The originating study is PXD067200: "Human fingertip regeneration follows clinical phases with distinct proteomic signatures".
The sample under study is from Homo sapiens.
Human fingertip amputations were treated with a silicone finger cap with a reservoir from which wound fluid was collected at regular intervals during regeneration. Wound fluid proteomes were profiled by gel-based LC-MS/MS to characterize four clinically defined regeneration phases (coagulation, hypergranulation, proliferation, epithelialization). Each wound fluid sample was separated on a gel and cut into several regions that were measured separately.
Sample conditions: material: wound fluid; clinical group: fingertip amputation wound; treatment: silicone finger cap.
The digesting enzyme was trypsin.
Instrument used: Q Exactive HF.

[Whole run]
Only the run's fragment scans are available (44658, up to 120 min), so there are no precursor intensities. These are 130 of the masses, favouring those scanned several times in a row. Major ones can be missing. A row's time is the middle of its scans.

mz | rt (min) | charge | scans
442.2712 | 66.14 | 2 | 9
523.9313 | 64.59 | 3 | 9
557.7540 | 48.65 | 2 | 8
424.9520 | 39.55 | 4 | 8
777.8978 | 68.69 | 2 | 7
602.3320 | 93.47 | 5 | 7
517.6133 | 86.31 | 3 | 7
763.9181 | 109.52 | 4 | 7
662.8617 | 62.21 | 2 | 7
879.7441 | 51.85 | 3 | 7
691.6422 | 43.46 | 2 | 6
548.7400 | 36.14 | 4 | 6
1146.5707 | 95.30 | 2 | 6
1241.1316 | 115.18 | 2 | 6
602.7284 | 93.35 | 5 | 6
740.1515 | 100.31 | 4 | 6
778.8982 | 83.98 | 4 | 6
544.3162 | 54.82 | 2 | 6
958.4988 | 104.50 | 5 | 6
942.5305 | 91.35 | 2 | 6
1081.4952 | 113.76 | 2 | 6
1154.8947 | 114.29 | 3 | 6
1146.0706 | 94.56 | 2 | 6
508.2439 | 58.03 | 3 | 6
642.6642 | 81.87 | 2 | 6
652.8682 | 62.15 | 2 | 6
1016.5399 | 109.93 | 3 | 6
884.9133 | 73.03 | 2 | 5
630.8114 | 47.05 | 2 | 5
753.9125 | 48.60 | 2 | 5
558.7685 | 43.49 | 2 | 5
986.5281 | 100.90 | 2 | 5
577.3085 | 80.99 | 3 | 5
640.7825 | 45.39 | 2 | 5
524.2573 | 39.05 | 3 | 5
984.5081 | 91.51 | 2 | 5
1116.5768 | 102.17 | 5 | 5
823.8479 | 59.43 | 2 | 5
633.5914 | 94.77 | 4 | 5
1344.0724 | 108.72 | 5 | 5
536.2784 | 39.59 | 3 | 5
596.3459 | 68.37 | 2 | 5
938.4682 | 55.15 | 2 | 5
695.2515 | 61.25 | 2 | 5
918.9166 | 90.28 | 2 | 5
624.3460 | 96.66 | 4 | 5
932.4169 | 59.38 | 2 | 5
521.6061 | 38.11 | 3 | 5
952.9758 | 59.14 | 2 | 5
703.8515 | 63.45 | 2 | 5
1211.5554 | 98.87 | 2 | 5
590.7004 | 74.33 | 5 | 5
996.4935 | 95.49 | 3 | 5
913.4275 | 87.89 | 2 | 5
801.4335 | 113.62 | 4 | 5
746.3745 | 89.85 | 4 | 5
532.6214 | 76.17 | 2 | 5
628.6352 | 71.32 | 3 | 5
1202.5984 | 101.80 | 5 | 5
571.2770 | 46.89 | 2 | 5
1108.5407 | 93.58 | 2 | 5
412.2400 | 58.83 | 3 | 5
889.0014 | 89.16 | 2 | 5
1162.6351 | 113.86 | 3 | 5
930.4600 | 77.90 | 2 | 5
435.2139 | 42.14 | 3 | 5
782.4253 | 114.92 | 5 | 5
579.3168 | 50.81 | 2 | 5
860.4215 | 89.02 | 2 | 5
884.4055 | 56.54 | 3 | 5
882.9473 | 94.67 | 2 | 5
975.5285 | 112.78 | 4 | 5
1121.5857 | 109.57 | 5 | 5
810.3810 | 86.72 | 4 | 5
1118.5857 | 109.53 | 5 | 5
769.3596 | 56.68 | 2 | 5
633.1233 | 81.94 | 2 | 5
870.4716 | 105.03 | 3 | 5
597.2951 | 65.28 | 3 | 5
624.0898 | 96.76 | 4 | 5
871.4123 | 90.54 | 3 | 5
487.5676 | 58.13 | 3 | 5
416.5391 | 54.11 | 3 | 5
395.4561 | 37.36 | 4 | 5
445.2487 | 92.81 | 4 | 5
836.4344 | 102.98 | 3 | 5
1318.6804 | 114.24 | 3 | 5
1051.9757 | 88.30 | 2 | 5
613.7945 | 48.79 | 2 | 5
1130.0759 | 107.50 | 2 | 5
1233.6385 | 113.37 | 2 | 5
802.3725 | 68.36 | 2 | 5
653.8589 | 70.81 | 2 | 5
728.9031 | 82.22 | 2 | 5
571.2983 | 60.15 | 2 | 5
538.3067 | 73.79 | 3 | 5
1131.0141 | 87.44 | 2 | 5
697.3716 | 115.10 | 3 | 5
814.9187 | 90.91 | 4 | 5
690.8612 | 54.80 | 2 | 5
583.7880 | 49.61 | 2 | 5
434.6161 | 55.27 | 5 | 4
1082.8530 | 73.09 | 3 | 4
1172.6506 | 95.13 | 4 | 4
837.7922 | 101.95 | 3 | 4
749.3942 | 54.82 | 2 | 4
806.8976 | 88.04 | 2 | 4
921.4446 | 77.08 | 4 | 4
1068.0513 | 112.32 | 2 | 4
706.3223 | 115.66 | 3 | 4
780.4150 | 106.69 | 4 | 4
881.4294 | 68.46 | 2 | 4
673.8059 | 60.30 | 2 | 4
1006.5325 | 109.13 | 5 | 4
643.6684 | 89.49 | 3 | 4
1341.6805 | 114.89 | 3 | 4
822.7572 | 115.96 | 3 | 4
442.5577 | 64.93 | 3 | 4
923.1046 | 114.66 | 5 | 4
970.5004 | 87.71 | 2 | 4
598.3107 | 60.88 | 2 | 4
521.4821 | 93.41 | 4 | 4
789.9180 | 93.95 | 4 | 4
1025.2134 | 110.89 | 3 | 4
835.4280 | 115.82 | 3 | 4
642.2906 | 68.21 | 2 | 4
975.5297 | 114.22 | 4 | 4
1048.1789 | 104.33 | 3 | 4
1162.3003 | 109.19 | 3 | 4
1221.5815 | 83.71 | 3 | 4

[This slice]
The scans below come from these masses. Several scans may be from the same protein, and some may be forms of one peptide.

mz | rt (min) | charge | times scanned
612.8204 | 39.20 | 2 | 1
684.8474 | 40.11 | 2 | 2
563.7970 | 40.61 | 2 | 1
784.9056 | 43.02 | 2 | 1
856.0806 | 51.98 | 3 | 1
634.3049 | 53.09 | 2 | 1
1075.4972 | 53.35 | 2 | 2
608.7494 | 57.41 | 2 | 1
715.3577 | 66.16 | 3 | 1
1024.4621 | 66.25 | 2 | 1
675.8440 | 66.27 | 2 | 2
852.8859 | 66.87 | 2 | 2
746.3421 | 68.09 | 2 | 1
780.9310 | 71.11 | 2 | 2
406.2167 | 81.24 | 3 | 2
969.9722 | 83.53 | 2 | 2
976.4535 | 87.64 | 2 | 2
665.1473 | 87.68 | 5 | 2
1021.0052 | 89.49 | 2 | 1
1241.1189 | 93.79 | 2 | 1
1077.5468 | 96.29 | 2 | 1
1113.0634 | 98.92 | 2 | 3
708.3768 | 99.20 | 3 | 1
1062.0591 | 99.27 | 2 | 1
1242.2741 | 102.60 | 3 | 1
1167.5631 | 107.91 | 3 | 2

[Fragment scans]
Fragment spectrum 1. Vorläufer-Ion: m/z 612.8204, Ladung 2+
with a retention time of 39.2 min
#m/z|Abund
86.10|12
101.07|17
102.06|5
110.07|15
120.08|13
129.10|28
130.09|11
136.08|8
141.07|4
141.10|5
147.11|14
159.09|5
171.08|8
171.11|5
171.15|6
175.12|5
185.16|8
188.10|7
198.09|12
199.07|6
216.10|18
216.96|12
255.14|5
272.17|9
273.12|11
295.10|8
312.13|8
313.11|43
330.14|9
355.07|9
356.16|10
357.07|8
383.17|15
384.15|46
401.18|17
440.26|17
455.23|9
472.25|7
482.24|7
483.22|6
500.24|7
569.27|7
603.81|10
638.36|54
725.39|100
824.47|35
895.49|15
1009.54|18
Ranking: {"QSNAVSPTPAPR": "very strong, 99%"}
Protein: Complement C4-A (C4A, P0C0L4) (or a close relative)
Explained peaks: 175.12 -> y1 | 272.17 -> y2 | 440.26 -> y4 | 638.36 -> y6 | 725.39 -> y7 | 824.47 -> y8 | 895.49 -> y9 | 1009.54 -> y10 | 216.10 -> b2 | 330.14 -> b3 | 401.18 -> b4 | 500.24 -> b5 | 255.14 -> y2-NH3 | 198.09 -> b2-H2O | 199.07 -> b2-NH3 | 312.13 -> b3-H2O | 313.11 -> b3-NH3 | 383.17 -> b4-H2O | 384.15 -> b4-NH3 | 482.24 -> b5-H2O | 483.22 -> b5-NH3 | 569.27 -> b6-H2O | 101.07 -> a1 | 188.10 -> a2 | 472.25 -> a5 | 603.81 -> p-H2O^2 | 171.11 -> AV internal | 273.12 -> SNA internal

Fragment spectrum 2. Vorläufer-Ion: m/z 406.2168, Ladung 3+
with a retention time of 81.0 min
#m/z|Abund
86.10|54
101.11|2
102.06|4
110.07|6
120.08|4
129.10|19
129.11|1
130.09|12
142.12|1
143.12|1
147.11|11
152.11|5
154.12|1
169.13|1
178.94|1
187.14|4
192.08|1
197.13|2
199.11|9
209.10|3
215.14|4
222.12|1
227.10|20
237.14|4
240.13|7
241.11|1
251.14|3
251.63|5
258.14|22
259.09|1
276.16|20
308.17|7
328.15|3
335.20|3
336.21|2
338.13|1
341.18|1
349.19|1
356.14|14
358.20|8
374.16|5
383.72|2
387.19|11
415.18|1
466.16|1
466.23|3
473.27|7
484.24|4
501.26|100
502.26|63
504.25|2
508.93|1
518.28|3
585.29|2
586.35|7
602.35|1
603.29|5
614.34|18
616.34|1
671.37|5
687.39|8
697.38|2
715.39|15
Ranking: {"ISQ(deam)GTKVPEEK": "weak, 55%"}
Protein: Protein kinase C beta type (PRKCB, P05771), if the peptide is right
Explained peaks: 147.11 -> y1 | 276.16 -> y2 | 502.26 -> y4 | 251.63 -> y4^2 | 387.19 -> b4 | 616.34 -> b6 | 715.39 -> b7 | 358.20 -> b7^2 | 129.10 -> y1-H2O | 130.09 -> y1-NH3 | 258.14 -> y2-H2O | 484.24 -> y4-H2O | 697.38 -> b7-H2O | 349.19 -> b7-H2O^2 | 169.13 -> VP-CO internal | 197.13 -> VP internal | 199.11 -> PE-CO internal | 227.10 -> PE internal | 259.09 -> EE internal | 356.14 -> PEE internal | 86.10 -> imm. L/I | 101.11 -> imm. K | 102.06 -> imm. E

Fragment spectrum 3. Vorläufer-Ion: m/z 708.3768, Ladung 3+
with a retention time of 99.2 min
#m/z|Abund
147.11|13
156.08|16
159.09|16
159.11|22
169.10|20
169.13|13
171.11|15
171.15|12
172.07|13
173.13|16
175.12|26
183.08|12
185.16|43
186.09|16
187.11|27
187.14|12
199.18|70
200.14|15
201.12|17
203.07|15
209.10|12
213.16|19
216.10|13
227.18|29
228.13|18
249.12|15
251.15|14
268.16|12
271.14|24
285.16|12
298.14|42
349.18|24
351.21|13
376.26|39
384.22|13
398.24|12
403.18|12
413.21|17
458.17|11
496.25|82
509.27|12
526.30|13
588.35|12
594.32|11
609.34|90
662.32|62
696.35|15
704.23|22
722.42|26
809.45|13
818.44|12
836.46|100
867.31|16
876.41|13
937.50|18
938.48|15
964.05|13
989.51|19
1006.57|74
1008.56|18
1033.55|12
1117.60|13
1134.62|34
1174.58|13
Ranking: {"DSLSRTTN(deam)IQGINLLFSSR": "strong, 90%"}
Protein: Complement C4-A (C4A, P0C0L4) (or a close relative)
Explained peaks: 175.12 -> y1 | 349.18 -> y3 | 496.25 -> y4 | 609.34 -> y5 | 722.42 -> y6 | 836.46 -> y7 | 1006.57 -> y9 | 1134.62 -> y10 | 203.07 -> b2 | 403.18 -> b4 | 876.41 -> b8 | 1174.58 -> b11 | 1117.60 -> y10-NH3 | 298.14 -> b3-H2O | 271.14 -> b5-H2O^2 | 171.11 -> GI internal | 173.13 -> SL-CO internal | 186.09 -> QG internal | 199.18 -> LL-CO internal | 200.14 -> IN-CO internal | 201.12 -> SL internal | 227.18 -> LL internal | 228.13 -> IN internal | 285.16 -> GIN internal | 398.24 -> GINL internal | 413.21 -> QGIN internal

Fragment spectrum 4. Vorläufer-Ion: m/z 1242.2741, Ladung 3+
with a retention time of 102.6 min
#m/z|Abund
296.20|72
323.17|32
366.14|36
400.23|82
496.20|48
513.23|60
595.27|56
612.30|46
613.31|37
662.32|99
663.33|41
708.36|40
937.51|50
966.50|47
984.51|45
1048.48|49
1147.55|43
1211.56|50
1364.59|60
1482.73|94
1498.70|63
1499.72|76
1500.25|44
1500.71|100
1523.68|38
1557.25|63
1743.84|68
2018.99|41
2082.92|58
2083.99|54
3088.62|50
Ranking: {"DNSPVVLAC(cam)LITGYHPTSVTVTWYM(ox)GTQSQPQR isolated at M+2": "weak, 60%"}
Protein: Immunoglobulin delta heavy chain (P0DOX3) (or a close relative), if the peptide is right
Explained peaks: 400.23 -> y3 | 1048.48 -> y9 | 1211.56 -> y10 | 1498.70 -> y12 | 1499.72 -> y26^2 | 513.23 -> b5 | 612.30 -> b6 | 1147.55 -> y10-CH4SO | 2018.99 -> y18-CH4SO | 496.20 -> b5-NH3 | 595.27 -> b6-NH3 | 708.36 -> b7-NH3 | 296.20 -> PVV internal

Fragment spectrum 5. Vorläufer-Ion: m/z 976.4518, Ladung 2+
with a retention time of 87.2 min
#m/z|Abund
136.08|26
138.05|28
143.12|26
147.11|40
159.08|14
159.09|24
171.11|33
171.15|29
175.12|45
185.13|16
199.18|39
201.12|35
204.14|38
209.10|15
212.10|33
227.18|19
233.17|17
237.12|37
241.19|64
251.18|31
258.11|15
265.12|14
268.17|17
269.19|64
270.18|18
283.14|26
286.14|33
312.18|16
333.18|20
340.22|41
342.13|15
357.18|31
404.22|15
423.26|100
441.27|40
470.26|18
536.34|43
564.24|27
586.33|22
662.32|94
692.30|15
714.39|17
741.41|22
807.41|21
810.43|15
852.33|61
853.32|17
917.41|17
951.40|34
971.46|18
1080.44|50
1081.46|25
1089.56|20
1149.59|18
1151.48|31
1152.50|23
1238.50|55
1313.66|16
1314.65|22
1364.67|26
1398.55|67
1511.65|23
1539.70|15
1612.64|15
Ranking: {"(ac)-LLATLC(cam)SAEVC(cam)QC(cam)AEGK": "strong, 85%"}
Protein: Complement C4-A (C4A, P0C0L4) (or a close relative)
Explained peaks: 147.11 -> y1 | 204.14 -> y2 | 333.18 -> y3 | 404.22 -> y4 | 564.24 -> y5 | 692.30 -> y6 | 852.33 -> y7 | 951.40 -> y8 | 1080.44 -> y9 | 1151.48 -> y10 | 1238.50 -> y11 | 1398.55 -> y12 | 1511.65 -> y13 | 269.19 -> b2 | 340.22 -> b3 | 441.27 -> b4 | 714.39 -> b6 | 251.18 -> b2-H2O | 423.26 -> b4-H2O | 536.34 -> b5-H2O | 241.19 -> a2 | 159.08 -> SA internal | 185.13 -> LA internal | 258.11 -> AEG internal

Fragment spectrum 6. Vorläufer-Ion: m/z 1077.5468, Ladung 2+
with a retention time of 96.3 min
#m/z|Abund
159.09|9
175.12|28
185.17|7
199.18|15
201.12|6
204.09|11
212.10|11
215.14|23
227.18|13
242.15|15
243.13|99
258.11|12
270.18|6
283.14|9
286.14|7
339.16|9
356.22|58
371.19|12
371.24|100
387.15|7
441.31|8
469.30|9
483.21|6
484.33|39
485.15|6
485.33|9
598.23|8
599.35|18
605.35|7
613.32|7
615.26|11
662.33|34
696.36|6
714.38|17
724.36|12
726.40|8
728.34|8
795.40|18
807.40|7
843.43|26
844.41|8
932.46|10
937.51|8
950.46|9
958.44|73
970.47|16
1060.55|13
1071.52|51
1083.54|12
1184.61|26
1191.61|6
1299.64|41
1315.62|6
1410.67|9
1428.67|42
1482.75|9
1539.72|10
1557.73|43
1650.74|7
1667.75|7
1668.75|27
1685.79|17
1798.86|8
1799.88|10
Ranking: {"LEILQEEDLIDEDDIPVR": "very strong, 99%"}
Protein: Complement C4-A (C4A, P0C0L4) (or a close relative)
Explained peaks: 175.12 -> y1 | 371.24 -> y3 | 484.33 -> y4 | 599.35 -> y5 | 714.38 -> y6 | 843.43 -> y7 | 958.44 -> y8 | 1071.52 -> y9 | 1184.61 -> y10 | 1299.64 -> y11 | 1428.67 -> y12 | 1557.73 -> y13 | 1685.79 -> y14 | 1798.86 -> y15 | 243.13 -> b2 | 356.22 -> b3 | 469.30 -> b4 | 726.40 -> b6 | 970.47 -> b8 | 1083.54 -> b9 | 696.36 -> y6-H2O | 1410.67 -> y12-H2O | 1539.72 -> y13-H2O | 1667.75 -> y14-H2O | 1668.75 -> y14-NH3 | 215.14 -> a2 | 441.31 -> a4 | 199.18 -> IL-CO internal | 227.18 -> IL internal | 242.15 -> LQ internal | 258.11 -> QE internal | 371.19 -> LQE internal | 387.15 -> QEE internal | 1799.88 -> y15 isotope

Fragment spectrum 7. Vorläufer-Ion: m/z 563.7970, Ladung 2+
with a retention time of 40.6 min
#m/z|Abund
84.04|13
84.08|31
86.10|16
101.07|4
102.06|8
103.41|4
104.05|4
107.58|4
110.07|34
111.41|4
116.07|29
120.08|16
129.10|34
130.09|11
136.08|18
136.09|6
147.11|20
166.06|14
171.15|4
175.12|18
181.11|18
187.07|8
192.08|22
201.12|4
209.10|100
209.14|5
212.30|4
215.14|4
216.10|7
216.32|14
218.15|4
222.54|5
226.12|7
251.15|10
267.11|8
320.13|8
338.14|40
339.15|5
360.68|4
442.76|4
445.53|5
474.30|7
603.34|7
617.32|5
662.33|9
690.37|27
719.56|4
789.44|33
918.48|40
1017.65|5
Ranking: {"AHEVSEISVR": "very strong, 99%"}
Protein: Glycophorin-A (GYPA, P02724)
Explained peaks: 175.12 -> y1 | 474.30 -> y4 | 603.34 -> y5 | 690.37 -> y6 | 789.44 -> y7 | 918.48 -> y8 | 209.10 -> b2 | 338.14 -> b3 | 320.13 -> b3-H2O | 181.11 -> a2 | 201.12 -> IS internal | 267.11 -> HE internal | 84.04 -> imm. E-H2O | 86.10 -> imm. L/I | 102.06 -> imm. E | 110.07 -> imm. H

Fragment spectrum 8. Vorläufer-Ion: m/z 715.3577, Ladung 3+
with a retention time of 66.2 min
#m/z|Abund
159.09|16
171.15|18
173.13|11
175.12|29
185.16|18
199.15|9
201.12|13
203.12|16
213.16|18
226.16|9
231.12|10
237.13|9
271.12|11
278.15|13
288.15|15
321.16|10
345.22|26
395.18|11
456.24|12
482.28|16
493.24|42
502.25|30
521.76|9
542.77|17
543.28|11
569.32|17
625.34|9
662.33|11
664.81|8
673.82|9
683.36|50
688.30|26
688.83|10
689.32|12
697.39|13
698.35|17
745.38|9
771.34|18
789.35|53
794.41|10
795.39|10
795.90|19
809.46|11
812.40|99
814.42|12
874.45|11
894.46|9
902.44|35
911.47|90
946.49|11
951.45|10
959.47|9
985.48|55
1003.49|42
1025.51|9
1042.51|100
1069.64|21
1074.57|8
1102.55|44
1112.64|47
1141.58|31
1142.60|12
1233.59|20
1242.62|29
Ranking: {"MRPSTDTITVMVENSHGLR": "very strong, 99%"}
Protein: Complement C4-A (C4A, P0C0L4) (or a close relative)
Explained peaks: 175.12 -> y1 | 345.22 -> y3 | 482.28 -> y4 | 569.32 -> y5 | 683.36 -> y6 | 812.40 -> y7 | 911.47 -> y8 | 456.24 -> y8^2 | 1042.51 -> y9 | 521.76 -> y9^2 | 1141.58 -> y10 | 1242.62 -> y11 | 288.15 -> b2 | 688.30 -> b6 | 789.35 -> b7 | 395.18 -> b7^2 | 902.44 -> b8 | 1003.49 -> b9 | 502.25 -> b9^2 | 1102.55 -> b10 | 1233.59 -> b11 | 985.48 -> b18^2 | 271.12 -> b2-NH3 | 771.34 -> b7-H2O | 493.24 -> b9-H2O^2 | 542.77 -> b10-H2O^2 | 173.13 -> TV-CO internal | 201.12 -> TV internal | 203.12 -> VM-CO internal | 231.12 -> VM internal

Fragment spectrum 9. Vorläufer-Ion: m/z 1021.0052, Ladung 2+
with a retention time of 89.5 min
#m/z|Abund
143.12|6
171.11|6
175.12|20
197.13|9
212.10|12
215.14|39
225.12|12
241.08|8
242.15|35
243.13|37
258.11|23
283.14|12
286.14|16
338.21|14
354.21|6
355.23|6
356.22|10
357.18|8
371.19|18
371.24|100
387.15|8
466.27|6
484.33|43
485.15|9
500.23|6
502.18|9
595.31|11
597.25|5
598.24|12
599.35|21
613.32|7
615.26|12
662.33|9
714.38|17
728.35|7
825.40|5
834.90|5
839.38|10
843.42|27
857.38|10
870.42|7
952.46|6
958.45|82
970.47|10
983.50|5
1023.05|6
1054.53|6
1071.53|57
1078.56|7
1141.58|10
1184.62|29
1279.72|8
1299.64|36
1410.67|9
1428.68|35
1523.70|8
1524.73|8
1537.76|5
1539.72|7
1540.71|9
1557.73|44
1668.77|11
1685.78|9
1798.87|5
Compared with scan 6, the neutral mass is about 113.08 Da lighter. Recurring here: that scan's y8, y9, y10, y11, y12, y13, y14 and y15. Moved by the same mass: that scan's b3 to 243.13 (b2 here), b4 to 356.22 (b3 here), b6 to 613.32 (b5 here), b8 to 857.38 (b7 here), b9 to 970.47 (b8 here).
Ranking: {"EILQEEDLIDEDDIPVR": "very strong, 99%"}
Protein: Complement C4-A (C4A, P0C0L4) (or a close relative)
Explained peaks: 175.12 -> y1 | 371.24 -> y3 | 484.33 -> y4 | 599.35 -> y5 | 714.38 -> y6 | 843.42 -> y7 | 958.45 -> y8 | 1071.53 -> y9 | 1184.62 -> y10 | 1299.64 -> y11 | 1428.68 -> y12 | 1557.73 -> y13 | 1685.78 -> y14 | 1798.87 -> y15 | 243.13 -> b2 | 356.22 -> b3 | 613.32 -> b5 | 857.38 -> b7 | 970.47 -> b8 | 354.21 -> y3-NH3 | 825.40 -> y7-H2O | 1410.67 -> y12-H2O | 1539.72 -> y13-H2O | 1540.71 -> y13-NH3 | 1668.77 -> y14-NH3 | 225.12 -> b2-H2O | 338.21 -> b3-H2O | 466.27 -> b4-H2O | 595.31 -> b5-H2O | 839.38 -> b7-H2O | 952.46 -> b8-H2O | 215.14 -> a2 | 197.13 -> PV internal | 242.15 -> LQ internal | 258.11 -> QE internal | 355.23 -> ILQ internal | 371.19 -> LQE internal | 387.15 -> QEE internal | 500.23 -> LQEE internal | 502.18 -> QEED internal

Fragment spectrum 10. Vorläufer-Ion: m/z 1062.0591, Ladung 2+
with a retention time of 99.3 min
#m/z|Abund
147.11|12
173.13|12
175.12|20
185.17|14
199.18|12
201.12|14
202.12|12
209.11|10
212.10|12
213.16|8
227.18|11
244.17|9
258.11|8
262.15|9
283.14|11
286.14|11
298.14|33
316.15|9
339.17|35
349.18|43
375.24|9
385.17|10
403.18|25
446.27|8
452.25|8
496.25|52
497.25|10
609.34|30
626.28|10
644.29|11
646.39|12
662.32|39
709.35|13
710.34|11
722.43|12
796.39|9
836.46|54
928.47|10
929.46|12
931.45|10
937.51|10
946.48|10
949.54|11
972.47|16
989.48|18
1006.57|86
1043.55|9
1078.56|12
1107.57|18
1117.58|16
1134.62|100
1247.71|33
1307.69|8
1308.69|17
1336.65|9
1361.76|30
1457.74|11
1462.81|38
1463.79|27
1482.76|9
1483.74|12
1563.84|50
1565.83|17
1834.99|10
The same neutral mass as scan 3, in a different charge state and at about the same time. A modification may sit on another residue here, which would move the fragments between the two sites. The peaks in common include that scan's y1, y3, y4, y5, y6, y7, y9 and y10.
Ranking: {"DSLSR(cit)TTNIQGINLLFSSR": "very strong, 99%"}
Protein: Complement C4-A (C4A, P0C0L4) (or a close relative)
Explained peaks: 175.12 -> y1 | 262.15 -> y2 | 349.18 -> y3 | 496.25 -> y4 | 609.34 -> y5 | 722.43 -> y6 | 836.46 -> y7 | 949.54 -> y8 | 1006.57 -> y9 | 1134.62 -> y10 | 1247.71 -> y11 | 1361.76 -> y12 | 1462.81 -> y13 | 1563.84 -> y14 | 316.15 -> b3 | 403.18 -> b4 | 989.48 -> b9 | 1117.58 -> y10-NH3 | 298.14 -> b3-H2O | 385.17 -> b4-H2O | 644.29 -> b6-NH3 | 972.47 -> b9-NH3 | 173.13 -> SL-CO internal | 199.18 -> LL-CO internal | 201.12 -> SL internal | 227.18 -> LL internal

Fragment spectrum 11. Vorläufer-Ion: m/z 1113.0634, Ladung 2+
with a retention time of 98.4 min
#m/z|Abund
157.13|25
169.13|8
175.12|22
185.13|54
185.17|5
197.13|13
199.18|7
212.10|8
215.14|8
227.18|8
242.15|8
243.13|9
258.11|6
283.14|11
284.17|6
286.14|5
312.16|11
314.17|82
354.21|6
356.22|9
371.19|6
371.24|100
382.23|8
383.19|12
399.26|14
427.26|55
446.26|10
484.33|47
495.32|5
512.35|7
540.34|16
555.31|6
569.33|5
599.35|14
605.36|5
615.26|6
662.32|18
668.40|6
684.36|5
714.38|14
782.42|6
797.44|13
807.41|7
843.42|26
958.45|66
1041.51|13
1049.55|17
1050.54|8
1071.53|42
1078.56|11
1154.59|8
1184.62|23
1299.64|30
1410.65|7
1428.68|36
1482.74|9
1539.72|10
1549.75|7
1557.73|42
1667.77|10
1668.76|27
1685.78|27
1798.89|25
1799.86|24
Compared with scan 6, this peptide measures about 71.03 Da heavier. Shared peaks include that scan's y8, y9, y10, y11, y12, y13, y14 and y15. Moved by the same mass: scan 6's b2 to 314.17 (b3 here), b3 to 427.26 (b4 here), b4 to 540.34 (b5 here), b6 to 797.44 (b7 here), b8 to 1041.51 (b9 here).
Ranking: {"ALEILQEEDLIDEDDIPVR": "very strong, 99%"}
Protein: Complement C4-A (C4A, P0C0L4) (or a close relative)
Explained peaks: 175.12 -> y1 | 371.24 -> y3 | 484.33 -> y4 | 599.35 -> y5 | 714.38 -> y6 | 843.42 -> y7 | 958.45 -> y8 | 1071.53 -> y9 | 1184.62 -> y10 | 1299.64 -> y11 | 1428.68 -> y12 | 1557.73 -> y13 | 1685.78 -> y14 | 1798.89 -> y15 | 185.13 -> b2 | 314.17 -> b3 | 427.26 -> b4 | 540.34 -> b5 | 668.40 -> b6 | 797.44 -> b7 | 1041.51 -> b9 | 1154.59 -> b10 | 354.21 -> y3-NH3 | 1539.72 -> y13-H2O | 1667.77 -> y14-H2O | 1668.76 -> y14-NH3 | 157.13 -> a2 | 399.26 -> a4 | 512.35 -> a5 | 169.13 -> PV-CO internal | 197.13 -> PV internal | 199.18 -> IL-CO internal | 215.14 -> LE-CO internal | 227.18 -> IL internal | 242.15 -> LQ internal | 243.13 -> LE internal | 258.11 -> QE internal | 356.22 -> LEI internal | 371.19 -> LQE internal

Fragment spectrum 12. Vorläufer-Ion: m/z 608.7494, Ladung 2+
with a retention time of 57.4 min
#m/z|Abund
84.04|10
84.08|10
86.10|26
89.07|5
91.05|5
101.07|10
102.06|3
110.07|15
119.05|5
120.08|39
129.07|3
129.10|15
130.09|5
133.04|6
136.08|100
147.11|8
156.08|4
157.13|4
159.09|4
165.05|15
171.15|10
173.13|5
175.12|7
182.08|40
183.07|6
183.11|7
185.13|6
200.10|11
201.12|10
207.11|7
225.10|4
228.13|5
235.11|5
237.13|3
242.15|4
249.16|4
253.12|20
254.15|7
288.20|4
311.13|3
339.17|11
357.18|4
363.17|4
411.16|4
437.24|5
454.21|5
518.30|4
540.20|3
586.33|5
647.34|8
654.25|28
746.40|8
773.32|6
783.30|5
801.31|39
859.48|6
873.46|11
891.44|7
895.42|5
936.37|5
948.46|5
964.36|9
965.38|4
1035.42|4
Ranking: {"HSGEENFYAY": "very strong, 99%"}
Protein: C4b-binding protein alpha chain (C4BPA, P04003)
Explained peaks: 182.08 -> y1 | 253.12 -> y2 | 225.10 -> b2 | 411.16 -> b4 | 540.20 -> b5 | 654.25 -> b6 | 801.31 -> b7 | 1035.42 -> b9 | 235.11 -> y2-H2O | 783.30 -> b7-H2O | 773.32 -> a7 | 84.04 -> imm. E-H2O | 102.06 -> imm. E | 110.07 -> imm. H | 120.08 -> imm. F | 136.08 -> imm. Y

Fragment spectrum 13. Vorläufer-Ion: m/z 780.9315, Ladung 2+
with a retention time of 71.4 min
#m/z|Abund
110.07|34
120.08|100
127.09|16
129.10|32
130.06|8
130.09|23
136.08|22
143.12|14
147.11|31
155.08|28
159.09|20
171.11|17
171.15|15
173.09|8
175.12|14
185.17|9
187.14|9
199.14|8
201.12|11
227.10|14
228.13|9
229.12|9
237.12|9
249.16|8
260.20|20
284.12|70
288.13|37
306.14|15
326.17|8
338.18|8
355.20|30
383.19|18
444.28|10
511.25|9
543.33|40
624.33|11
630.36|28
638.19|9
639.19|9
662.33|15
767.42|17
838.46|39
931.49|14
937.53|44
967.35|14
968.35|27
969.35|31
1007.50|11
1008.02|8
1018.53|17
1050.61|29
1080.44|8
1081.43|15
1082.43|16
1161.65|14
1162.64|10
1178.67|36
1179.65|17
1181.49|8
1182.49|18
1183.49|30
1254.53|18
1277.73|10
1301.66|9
Ranking: {"GPEVQLVAHSPWLK": "very strong, 99%"}
Protein: Complement C4-A (C4A, P0C0L4) (or a close relative)
Explained peaks: 147.11 -> y1 | 260.20 -> y2 | 543.33 -> y4 | 630.36 -> y5 | 767.42 -> y6 | 838.46 -> y7 | 937.53 -> y8 | 1050.61 -> y9 | 1178.67 -> y10 | 1277.73 -> y11 | 155.08 -> b2 | 284.12 -> b3 | 383.19 -> b4 | 511.25 -> b5 | 624.33 -> b6 | 931.49 -> b9 | 1018.53 -> b10 | 1301.66 -> b12 | 129.10 -> y1-H2O | 130.09 -> y1-NH3 | 1161.65 -> y10-NH3 | 127.09 -> a2 | 355.20 -> a4 | 143.12 -> VA-CO internal | 171.11 -> VA internal | 201.12 -> EV-CO internal | 227.10 -> PE internal | 228.13 -> VQ internal | 229.12 -> EV internal | 326.17 -> PEV internal | 110.07 -> imm. H | 159.09 -> imm. W

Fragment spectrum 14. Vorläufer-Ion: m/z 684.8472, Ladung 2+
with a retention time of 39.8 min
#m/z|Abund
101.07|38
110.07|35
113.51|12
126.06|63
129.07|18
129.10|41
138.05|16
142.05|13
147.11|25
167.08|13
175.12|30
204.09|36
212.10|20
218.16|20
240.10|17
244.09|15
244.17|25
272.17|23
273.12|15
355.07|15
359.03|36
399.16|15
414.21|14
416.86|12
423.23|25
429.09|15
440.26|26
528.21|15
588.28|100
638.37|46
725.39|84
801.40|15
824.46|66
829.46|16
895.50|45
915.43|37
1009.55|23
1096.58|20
Against scan 1, this peptide measures about 144.05 Da heavier. Recurring here: scan 1's y1, y2, y4, y6, y7, y8, y9 and y10.
Ranking: {"GSQSNAVSPTPAPR": "very strong, 99%"}
Protein: Complement C4-A (C4A, P0C0L4) (or a close relative)
Explained peaks: 175.12 -> y1 | 272.17 -> y2 | 440.26 -> y4 | 638.37 -> y6 | 725.39 -> y7 | 824.46 -> y8 | 895.50 -> y9 | 1009.55 -> y10 | 1096.58 -> y11 | 273.12 -> b3 | 423.23 -> y4-NH3 | 528.21 -> b6-NH3 | 101.07 -> imm. Q

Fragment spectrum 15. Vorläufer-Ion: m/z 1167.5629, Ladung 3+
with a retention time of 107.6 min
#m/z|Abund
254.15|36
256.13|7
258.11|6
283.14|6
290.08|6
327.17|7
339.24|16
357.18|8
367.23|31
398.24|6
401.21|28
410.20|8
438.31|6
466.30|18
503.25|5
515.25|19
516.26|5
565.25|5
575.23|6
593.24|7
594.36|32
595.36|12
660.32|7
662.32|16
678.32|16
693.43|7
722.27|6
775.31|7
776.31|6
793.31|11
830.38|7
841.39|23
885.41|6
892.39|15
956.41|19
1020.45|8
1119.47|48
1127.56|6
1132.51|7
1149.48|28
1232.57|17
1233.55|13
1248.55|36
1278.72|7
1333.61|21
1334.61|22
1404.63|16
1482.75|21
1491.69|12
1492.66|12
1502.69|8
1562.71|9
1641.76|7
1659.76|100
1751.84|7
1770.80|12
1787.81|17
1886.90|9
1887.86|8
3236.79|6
Ranking: {"EC(cam)VGFEAVQEVPVGLVQPASATLYDYYNPER": "very strong, 99%"}
Protein: Complement C4-A (C4A, P0C0L4) (or a close relative)
Explained peaks: 401.21 -> y3 | 515.25 -> y4 | 678.32 -> y5 | 841.39 -> y6 | 956.41 -> y7 | 1119.47 -> y8 | 1232.57 -> y9 | 1333.61 -> y10 | 1404.63 -> y11 | 1491.69 -> y12 | 1562.71 -> y13 | 1659.76 -> y14 | 830.38 -> y14^2 | 1787.81 -> y15 | 1886.90 -> y16 | 290.08 -> b2 | 593.24 -> b5 | 722.27 -> b6 | 793.31 -> b7 | 892.39 -> b8 | 1020.45 -> b9 | 1149.48 -> b10 | 1248.55 -> b11 | 660.32 -> y5-H2O | 1641.76 -> y14-H2O | 1770.80 -> y15-NH3 | 885.41 -> y15-H2O^2 | 575.23 -> b5-H2O | 775.31 -> b7-H2O | 565.25 -> a5 | 254.15 -> PVG internal | 256.13 -> PAS internal | 258.11 -> QE internal | 327.17 -> PASA internal | 357.18 -> VQE internal | 367.23 -> PVGL internal | 398.24 -> GLVQ internal | 466.30 -> PVGLV internal | 594.36 -> PVGLVQ internal | 1334.61 -> y10 isotope

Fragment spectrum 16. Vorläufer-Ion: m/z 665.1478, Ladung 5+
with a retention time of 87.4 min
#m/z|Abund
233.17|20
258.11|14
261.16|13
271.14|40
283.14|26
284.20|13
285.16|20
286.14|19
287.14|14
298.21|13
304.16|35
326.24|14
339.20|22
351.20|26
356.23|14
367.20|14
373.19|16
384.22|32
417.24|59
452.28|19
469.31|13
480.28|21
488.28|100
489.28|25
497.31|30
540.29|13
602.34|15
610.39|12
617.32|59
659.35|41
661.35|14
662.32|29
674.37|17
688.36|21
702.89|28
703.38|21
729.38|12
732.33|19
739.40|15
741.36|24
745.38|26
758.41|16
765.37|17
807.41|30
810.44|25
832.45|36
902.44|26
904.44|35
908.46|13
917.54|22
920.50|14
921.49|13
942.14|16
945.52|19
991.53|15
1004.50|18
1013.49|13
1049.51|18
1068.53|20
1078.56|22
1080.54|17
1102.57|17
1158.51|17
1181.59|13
Ranking: {"GAAFLSITTIYAETGSGFVVPSASAKAGVEAMSK isolated at M+3": "very weak, 30%"}
Protein: 2,4-dienoyl-CoA reductase [(3E)-enoyl-CoA-producing], mitochondrial (DECR1, Q16698), if the peptide is right
Explained peaks: 283.14 -> y5^2 | 920.50 -> y9 | 991.53 -> y10 | 1078.56 -> y11

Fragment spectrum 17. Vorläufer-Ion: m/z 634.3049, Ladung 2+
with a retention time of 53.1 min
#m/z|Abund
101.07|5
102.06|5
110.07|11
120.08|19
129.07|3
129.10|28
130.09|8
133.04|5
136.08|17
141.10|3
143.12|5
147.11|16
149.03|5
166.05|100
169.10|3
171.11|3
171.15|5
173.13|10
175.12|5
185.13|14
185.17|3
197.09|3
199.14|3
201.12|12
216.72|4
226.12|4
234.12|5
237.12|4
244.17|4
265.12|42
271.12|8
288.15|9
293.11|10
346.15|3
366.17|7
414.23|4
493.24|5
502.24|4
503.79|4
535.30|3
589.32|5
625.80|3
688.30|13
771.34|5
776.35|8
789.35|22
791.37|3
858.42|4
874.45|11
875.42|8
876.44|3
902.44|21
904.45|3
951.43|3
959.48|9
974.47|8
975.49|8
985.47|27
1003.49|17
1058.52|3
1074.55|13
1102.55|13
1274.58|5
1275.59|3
Relative to scan 8, this peptide measures about 876.46 Da lighter. The peaks in common include scan 8's b2, b7, b8, b9, b9^2 and b10. Shifted by that mass: scan 8's y9 to 166.05 (y1 here), y10 to 265.12 (y2 here), y11 to 366.17 (y3 here).
Ranking: {"MRPSTDTITVM(ox)": "very strong, 99%"}
Protein: Complement C4-A (C4A, P0C0L4) (or a close relative)
Explained peaks: 166.05 -> y1 | 265.12 -> y2 | 366.17 -> y3 | 288.15 -> b2 | 789.35 -> b7 | 902.44 -> b8 | 1003.49 -> b9 | 502.24 -> b9^2 | 1102.55 -> b10 | 102.06 -> y1-CH4SO | 201.12 -> y2-CH4SO | 271.12 -> b2-NH3 | 771.34 -> b7-H2O | 985.47 -> b9-H2O | 493.24 -> b9-H2O^2 | 874.45 -> a8 | 975.49 -> a9 | 1074.55 -> a10

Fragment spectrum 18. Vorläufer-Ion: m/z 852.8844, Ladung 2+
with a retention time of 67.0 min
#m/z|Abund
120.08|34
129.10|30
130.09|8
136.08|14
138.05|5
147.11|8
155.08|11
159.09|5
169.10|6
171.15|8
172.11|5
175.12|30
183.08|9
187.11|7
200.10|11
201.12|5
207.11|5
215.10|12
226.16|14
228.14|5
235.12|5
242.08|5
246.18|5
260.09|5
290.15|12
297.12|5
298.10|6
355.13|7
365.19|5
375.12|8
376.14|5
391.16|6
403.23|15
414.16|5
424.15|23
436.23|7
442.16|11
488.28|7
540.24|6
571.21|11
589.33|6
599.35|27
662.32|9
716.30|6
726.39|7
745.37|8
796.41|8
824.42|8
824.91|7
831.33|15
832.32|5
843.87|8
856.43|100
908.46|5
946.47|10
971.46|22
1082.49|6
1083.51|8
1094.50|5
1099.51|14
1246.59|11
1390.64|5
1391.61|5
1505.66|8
Ranking: {"QADGSFQDPC(cam)PVLDR": "very strong, 99%"}
Protein: Complement C4-A (C4A, P0C0L4)
Explained peaks: 175.12 -> y1 | 290.15 -> y2 | 403.23 -> y3 | 599.35 -> y5 | 856.43 -> y7 | 971.46 -> y8 | 1099.51 -> y9 | 1246.59 -> y10 | 1390.64 -> y12 | 1505.66 -> y13 | 200.10 -> b2 | 1082.49 -> y9-NH3 | 183.08 -> b2-NH3 | 297.12 -> b3-H2O | 298.10 -> b3-NH3 | 355.13 -> b4-NH3 | 442.16 -> b5-NH3 | 716.30 -> b7-H2O | 831.33 -> b8-H2O | 832.32 -> b8-NH3 | 172.11 -> a2 | 843.87 -> p-H2O^2 | 242.08 -> DGS-H2O internal | 260.09 -> DGS internal | 391.16 -> FQD internal | 120.08 -> imm. F

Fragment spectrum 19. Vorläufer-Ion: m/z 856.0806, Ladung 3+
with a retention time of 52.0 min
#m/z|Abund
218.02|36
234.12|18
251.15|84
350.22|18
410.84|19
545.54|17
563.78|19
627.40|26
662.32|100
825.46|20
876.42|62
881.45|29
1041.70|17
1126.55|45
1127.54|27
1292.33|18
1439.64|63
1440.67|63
Ranking: unknown

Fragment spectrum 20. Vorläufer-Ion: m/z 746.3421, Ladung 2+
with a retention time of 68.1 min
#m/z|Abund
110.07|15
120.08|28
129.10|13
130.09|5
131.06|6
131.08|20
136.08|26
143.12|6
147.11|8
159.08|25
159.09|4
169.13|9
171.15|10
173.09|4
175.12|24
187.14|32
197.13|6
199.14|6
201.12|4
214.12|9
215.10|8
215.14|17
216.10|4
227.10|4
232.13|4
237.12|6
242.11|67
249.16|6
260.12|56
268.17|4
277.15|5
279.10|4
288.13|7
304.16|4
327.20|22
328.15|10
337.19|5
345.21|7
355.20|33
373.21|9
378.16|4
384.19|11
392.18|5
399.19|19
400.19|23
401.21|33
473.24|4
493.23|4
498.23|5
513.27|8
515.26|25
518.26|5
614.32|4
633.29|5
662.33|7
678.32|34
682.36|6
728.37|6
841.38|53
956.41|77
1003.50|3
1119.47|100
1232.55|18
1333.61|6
Against scan 15, this peptide measures about 2009.00 Da lighter. The peaks in common include that scan's y3, y4, y5, y6, y7, y8, y9 and y10.
Ranking: {"SATLYDYYNPER": "very strong, 99%"}
Protein: Complement C4-A (C4A, P0C0L4) (or a close relative)
Explained peaks: 175.12 -> y1 | 304.16 -> y2 | 401.21 -> y3 | 515.26 -> y4 | 678.32 -> y5 | 841.38 -> y6 | 956.41 -> y7 | 1119.47 -> y8 | 1232.55 -> y9 | 1333.61 -> y10 | 159.08 -> b2 | 260.12 -> b3 | 373.21 -> b4 | 384.19 -> y3-NH3 | 498.23 -> y4-NH3 | 242.11 -> b3-H2O | 355.20 -> b4-H2O | 518.26 -> b5-H2O | 633.29 -> b6-H2O | 131.08 -> a2 | 232.13 -> a3 | 345.21 -> a4 | 173.09 -> AT internal | 187.14 -> TL-CO internal | 197.13 -> TL-H2O internal | 215.14 -> TL internal | 227.10 -> PE internal | 249.16 -> LY-CO internal | 277.15 -> LY internal | 279.10 -> YD internal | 392.18 -> LYD internal | 493.23 -> TLYD internal | 136.08 -> imm. Y

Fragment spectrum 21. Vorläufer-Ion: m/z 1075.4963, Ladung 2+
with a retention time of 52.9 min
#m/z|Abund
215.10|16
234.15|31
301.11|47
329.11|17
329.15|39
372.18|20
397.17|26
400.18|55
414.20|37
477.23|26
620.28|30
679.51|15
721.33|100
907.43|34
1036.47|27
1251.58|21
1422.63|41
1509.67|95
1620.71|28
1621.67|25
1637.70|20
Ranking: {"VDNALQSGNSQESVTE(me)QDSK": "strong, 85%"}
Protein: Immunoglobulin kappa light chain (P0DOX7) (or a close relative)
Explained peaks: 234.15 -> y2 | 477.23 -> y4 | 620.28 -> y5 | 721.33 -> y6 | 907.43 -> y8 | 1036.47 -> y9 | 1251.58 -> y11 | 1422.63 -> y13 | 1509.67 -> y14 | 1637.70 -> y15 | 215.10 -> b2 | 329.15 -> b3 | 400.18 -> b4 | 1620.71 -> y15-NH3 | 301.11 -> DNA internal | 414.20 -> DNAL internal

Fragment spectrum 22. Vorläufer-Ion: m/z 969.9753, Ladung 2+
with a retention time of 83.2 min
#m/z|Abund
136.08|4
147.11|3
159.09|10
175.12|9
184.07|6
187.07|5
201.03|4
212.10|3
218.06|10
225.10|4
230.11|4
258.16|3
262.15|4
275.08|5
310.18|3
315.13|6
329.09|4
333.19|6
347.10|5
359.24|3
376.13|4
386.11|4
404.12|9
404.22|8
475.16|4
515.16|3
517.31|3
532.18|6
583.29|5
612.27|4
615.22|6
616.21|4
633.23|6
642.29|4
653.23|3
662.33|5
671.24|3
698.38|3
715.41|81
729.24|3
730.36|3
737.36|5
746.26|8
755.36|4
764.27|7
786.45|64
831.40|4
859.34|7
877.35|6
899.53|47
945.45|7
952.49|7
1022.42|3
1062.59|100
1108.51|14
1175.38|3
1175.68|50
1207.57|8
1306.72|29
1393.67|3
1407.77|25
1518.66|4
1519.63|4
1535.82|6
Ranking: {"GC(cam)GEQTMIYLAPTLAASR": "very strong, 99%"}
Protein: Complement C4-A (C4A, P0C0L4) (or a close relative)
Explained peaks: 175.12 -> y1 | 262.15 -> y2 | 333.19 -> y3 | 404.22 -> y4 | 517.31 -> y5 | 715.41 -> y7 | 786.45 -> y8 | 899.53 -> y9 | 1062.59 -> y10 | 1175.68 -> y11 | 1306.72 -> y12 | 1407.77 -> y13 | 1535.82 -> y14 | 218.06 -> b2 | 275.08 -> b3 | 404.12 -> b4 | 532.18 -> b5 | 633.23 -> b6 | 764.27 -> b7 | 877.35 -> b8 | 698.38 -> y7-NH3 | 386.11 -> b4-H2O | 515.16 -> b5-NH3 | 615.22 -> b6-H2O | 746.26 -> b7-H2O | 859.34 -> b8-H2O | 376.13 -> a4 | 187.07 -> GE internal | 212.10 -> QT-H2O internal | 230.11 -> QT internal | 315.13 -> GEQ internal | 329.09 -> C(cam)GE-H2O internal | 347.10 -> C(cam)GE internal | 475.16 -> C(cam)GEQ internal | 136.08 -> imm. Y

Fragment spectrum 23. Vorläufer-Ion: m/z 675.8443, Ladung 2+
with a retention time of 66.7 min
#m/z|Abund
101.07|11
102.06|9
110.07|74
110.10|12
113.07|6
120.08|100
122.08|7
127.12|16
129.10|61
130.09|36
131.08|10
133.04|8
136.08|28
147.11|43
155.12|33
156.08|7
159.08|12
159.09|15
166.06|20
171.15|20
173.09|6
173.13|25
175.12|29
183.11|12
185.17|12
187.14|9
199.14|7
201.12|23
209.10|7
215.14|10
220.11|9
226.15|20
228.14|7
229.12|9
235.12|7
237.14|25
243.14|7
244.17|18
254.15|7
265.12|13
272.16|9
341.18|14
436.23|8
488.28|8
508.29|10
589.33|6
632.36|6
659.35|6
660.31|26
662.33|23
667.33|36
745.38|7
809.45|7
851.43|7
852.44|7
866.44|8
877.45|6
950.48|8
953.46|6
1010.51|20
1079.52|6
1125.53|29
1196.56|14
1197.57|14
Ranking: {"(+26)-KADGSYAAWLSR": "moderate, 65%"}
Protein: Complement C4-A (C4A, P0C0L4) (or a close relative), if the peptide is right
Explained peaks: 175.12 -> y1 | 632.36 -> y5 | 866.44 -> y7 | 1010.51 -> y9 | 1125.53 -> y10 | 1196.56 -> y11 | 155.12 -> b1 | 226.15 -> b2 | 341.18 -> b3 | 127.12 -> a1 | 667.33 -> p-NH3^2 | 136.08 -> imm. Y | 159.09 -> imm. W | 1197.57 -> y11 isotope

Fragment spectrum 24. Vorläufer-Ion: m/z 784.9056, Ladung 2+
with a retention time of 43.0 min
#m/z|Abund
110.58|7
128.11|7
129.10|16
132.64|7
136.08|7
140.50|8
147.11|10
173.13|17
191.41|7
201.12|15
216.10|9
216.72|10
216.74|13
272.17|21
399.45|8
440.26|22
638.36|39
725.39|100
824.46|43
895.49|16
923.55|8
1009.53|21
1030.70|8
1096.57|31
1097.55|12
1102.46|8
Relative to scan 14, the neutral mass is about 200.12 Da heavier. Recurring here: that scan's y2, y4, y6, y7, y8, y9, y10 and y11.
Ranking: {"VTGSQSNAVSPTPAPR": "very strong, 99%"}
Protein: Complement C4-A (C4A, P0C0L4) (or a close relative)
Explained peaks: 272.17 -> y2 | 440.26 -> y4 | 638.36 -> y6 | 725.39 -> y7 | 824.46 -> y8 | 895.49 -> y9 | 1009.53 -> y10 | 1096.57 -> y11 | 201.12 -> b2 | 173.13 -> a2 | 216.10 -> SQ internal

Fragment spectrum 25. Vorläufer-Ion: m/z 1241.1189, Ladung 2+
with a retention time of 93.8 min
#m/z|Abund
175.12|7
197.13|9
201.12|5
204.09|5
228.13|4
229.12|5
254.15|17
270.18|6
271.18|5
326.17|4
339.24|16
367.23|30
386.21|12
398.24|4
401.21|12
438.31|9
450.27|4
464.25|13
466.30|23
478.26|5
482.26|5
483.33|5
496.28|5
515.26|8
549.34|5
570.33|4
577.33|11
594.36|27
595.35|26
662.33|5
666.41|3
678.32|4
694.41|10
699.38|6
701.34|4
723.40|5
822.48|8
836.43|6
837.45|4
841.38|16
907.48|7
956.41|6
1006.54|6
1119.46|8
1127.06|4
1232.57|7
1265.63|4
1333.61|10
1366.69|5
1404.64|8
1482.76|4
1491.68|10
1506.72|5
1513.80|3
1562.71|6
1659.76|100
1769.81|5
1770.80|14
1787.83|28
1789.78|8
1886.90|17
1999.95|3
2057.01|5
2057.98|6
Against scan 20, the neutral mass is about 989.55 Da heavier. Recurring here: that scan's y1, y3, y4, y5, y6, y7, y9 and y10.
Ranking: {"EVPVGLVQPASATLYDYYNPER": "very strong, 99%"}
Protein: Complement C4-A (C4A, P0C0L4) (or a close relative)
Explained peaks: 175.12 -> y1 | 401.21 -> y3 | 515.26 -> y4 | 678.32 -> y5 | 841.38 -> y6 | 956.41 -> y7 | 1232.57 -> y9 | 1333.61 -> y10 | 1404.64 -> y11 | 1491.68 -> y12 | 1562.71 -> y13 | 1659.76 -> y14 | 1787.83 -> y15 | 1886.90 -> y16 | 1999.95 -> y17 | 2057.01 -> y18 | 1127.06 -> y20^2 | 229.12 -> b2 | 326.17 -> b3 | 482.26 -> b5 | 595.35 -> b6 | 694.41 -> b7 | 822.48 -> b8 | 1769.81 -> y15-H2O | 1770.80 -> y15-NH3 | 464.25 -> b5-H2O | 577.33 -> b6-H2O | 201.12 -> a2 | 666.41 -> a7 | 197.13 -> VP internal | 228.13 -> VQ internal | 254.15 -> PVG internal | 270.18 -> VGL internal | 367.23 -> PVGL internal | 398.24 -> GLVQ internal | 466.30 -> PVGLV internal | 594.36 -> PVGLVQ internal

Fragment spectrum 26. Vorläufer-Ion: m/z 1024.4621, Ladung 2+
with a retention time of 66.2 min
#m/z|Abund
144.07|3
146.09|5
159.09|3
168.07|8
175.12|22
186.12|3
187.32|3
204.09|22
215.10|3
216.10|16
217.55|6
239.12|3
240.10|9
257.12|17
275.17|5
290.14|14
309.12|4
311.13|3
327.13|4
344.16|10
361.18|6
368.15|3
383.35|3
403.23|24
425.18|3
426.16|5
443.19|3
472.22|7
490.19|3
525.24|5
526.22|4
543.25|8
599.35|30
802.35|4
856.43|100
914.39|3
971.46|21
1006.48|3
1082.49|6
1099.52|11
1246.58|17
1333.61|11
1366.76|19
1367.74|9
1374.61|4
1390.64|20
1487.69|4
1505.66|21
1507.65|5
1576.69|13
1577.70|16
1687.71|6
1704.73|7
Compared with scan 18, the neutral mass is about 343.16 Da heavier. Recurring here: scan 18's y3, y5, y7, y8, y9, y10, y12 and y13. Moved by the same mass: that scan's b2 to 543.25 (b5 here).
Ranking: {"SQQQADGSFQDPC(cam)PVLDR": "very strong, 99%"}
Protein: Complement C4-A (C4A, P0C0L4)
Explained peaks: 175.12 -> y1 | 290.14 -> y2 | 403.23 -> y3 | 599.35 -> y5 | 856.43 -> y7 | 971.46 -> y8 | 1099.52 -> y9 | 1246.58 -> y10 | 1333.61 -> y11 | 1390.64 -> y12 | 1505.66 -> y13 | 1576.69 -> y14 | 1704.73 -> y15 | 216.10 -> b2 | 344.16 -> b3 | 472.22 -> b4 | 543.25 -> b5 | 1082.49 -> y9-NH3 | 1687.71 -> y15-NH3 | 327.13 -> b3-NH3 | 525.24 -> b5-H2O | 526.22 -> b5-NH3 | 257.12 -> QQ internal | 443.19 -> QQAD internal | 1577.70 -> y14 isotope

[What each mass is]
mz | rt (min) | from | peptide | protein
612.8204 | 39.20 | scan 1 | QSNAVSPTPAPR | C4A (or a close relative)
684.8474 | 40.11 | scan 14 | GSQSNAVSPTPAPR | C4A (or a close relative)
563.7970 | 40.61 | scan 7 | AHEVSEISVR | GYPA
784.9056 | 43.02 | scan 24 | VTGSQSNAVSPTPAPR | C4A (or a close relative)
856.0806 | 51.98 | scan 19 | unlabelled | -
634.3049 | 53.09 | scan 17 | MRPSTDTITVM(ox) | C4A (or a close relative)
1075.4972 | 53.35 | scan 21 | VDNALQSGNSQESVTE(me)QDSK | Immunoglobulin kappa light chain (P0DOX7) (or a close relative)
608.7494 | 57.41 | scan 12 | HSGEENFYAY | C4BPA
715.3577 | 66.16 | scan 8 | MRPSTDTITVMVENSHGLR | C4A (or a close relative)
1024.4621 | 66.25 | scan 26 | SQQQADGSFQDPC(cam)PVLDR | C4A
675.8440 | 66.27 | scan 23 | (+26)-KADGSYAAWLSR (uncertain) | C4A (or a close relative), if the peptide is right
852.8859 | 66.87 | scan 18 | QADGSFQDPC(cam)PVLDR | C4A
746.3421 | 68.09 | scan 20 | SATLYDYYNPER | C4A (or a close relative)
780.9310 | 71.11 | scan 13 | GPEVQLVAHSPWLK | C4A (or a close relative)
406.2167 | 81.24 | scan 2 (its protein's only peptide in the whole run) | ISQ(deam)GTKVPEEK (uncertain) | PRKCB, if the peptide is right (rests on one peptide)
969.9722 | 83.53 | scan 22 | GC(cam)GEQTMIYLAPTLAASR | C4A (or a close relative)
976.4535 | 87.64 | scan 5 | (ac)-LLATLC(cam)SAEVC(cam)QC(cam)AEGK | C4A (or a close relative)
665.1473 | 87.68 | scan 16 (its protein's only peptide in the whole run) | GAAFLSITTIYAETGSGFVVPSASAKAGVEAMSK isolated at M+3 (only a guess) | DECR1, if the peptide is right (rests on one peptide)
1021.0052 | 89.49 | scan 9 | EILQEEDLIDEDDIPVR | C4A (or a close relative)
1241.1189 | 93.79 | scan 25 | EVPVGLVQPASATLYDYYNPER | C4A (or a close relative)
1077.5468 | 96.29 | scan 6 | LEILQEEDLIDEDDIPVR | C4A (or a close relative)
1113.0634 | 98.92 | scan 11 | ALEILQEEDLIDEDDIPVR | C4A (or a close relative)
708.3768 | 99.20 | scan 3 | DSLSRTTN(deam)IQGINLLFSSR | C4A (or a close relative)
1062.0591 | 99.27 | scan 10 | DSLSR(cit)TTNIQGINLLFSSR | C4A (or a close relative)
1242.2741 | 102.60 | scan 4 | DNSPVVLAC(cam)LITGYHPTSVTVTWYM(ox)GTQSQPQR isolated at M+2 (uncertain) | Immunoglobulin delta heavy chain (P0DOX3) (or a close relative), if the peptide is right
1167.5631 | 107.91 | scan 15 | EC(cam)VGFEAVQEVPVGLVQPASATLYDYYNPER | C4A (or a close relative)

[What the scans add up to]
- Scans 1, 3, 5, 6, 8, 9, 10, 11, 13, 14, 15, 17, 18, 20, 22, 24, 25 and 26: 17 peptides of Complement C4-A (C4A, P0C0L4). These scans cover residues 105-137, 167-185, 757-775, 1009-1026, 1109-1126, 1233-1248, 1534-1564 and 1578-1594 of its 1744 residues. 15 of the peptides could also come from a close relative. Scan 23 may belong here too.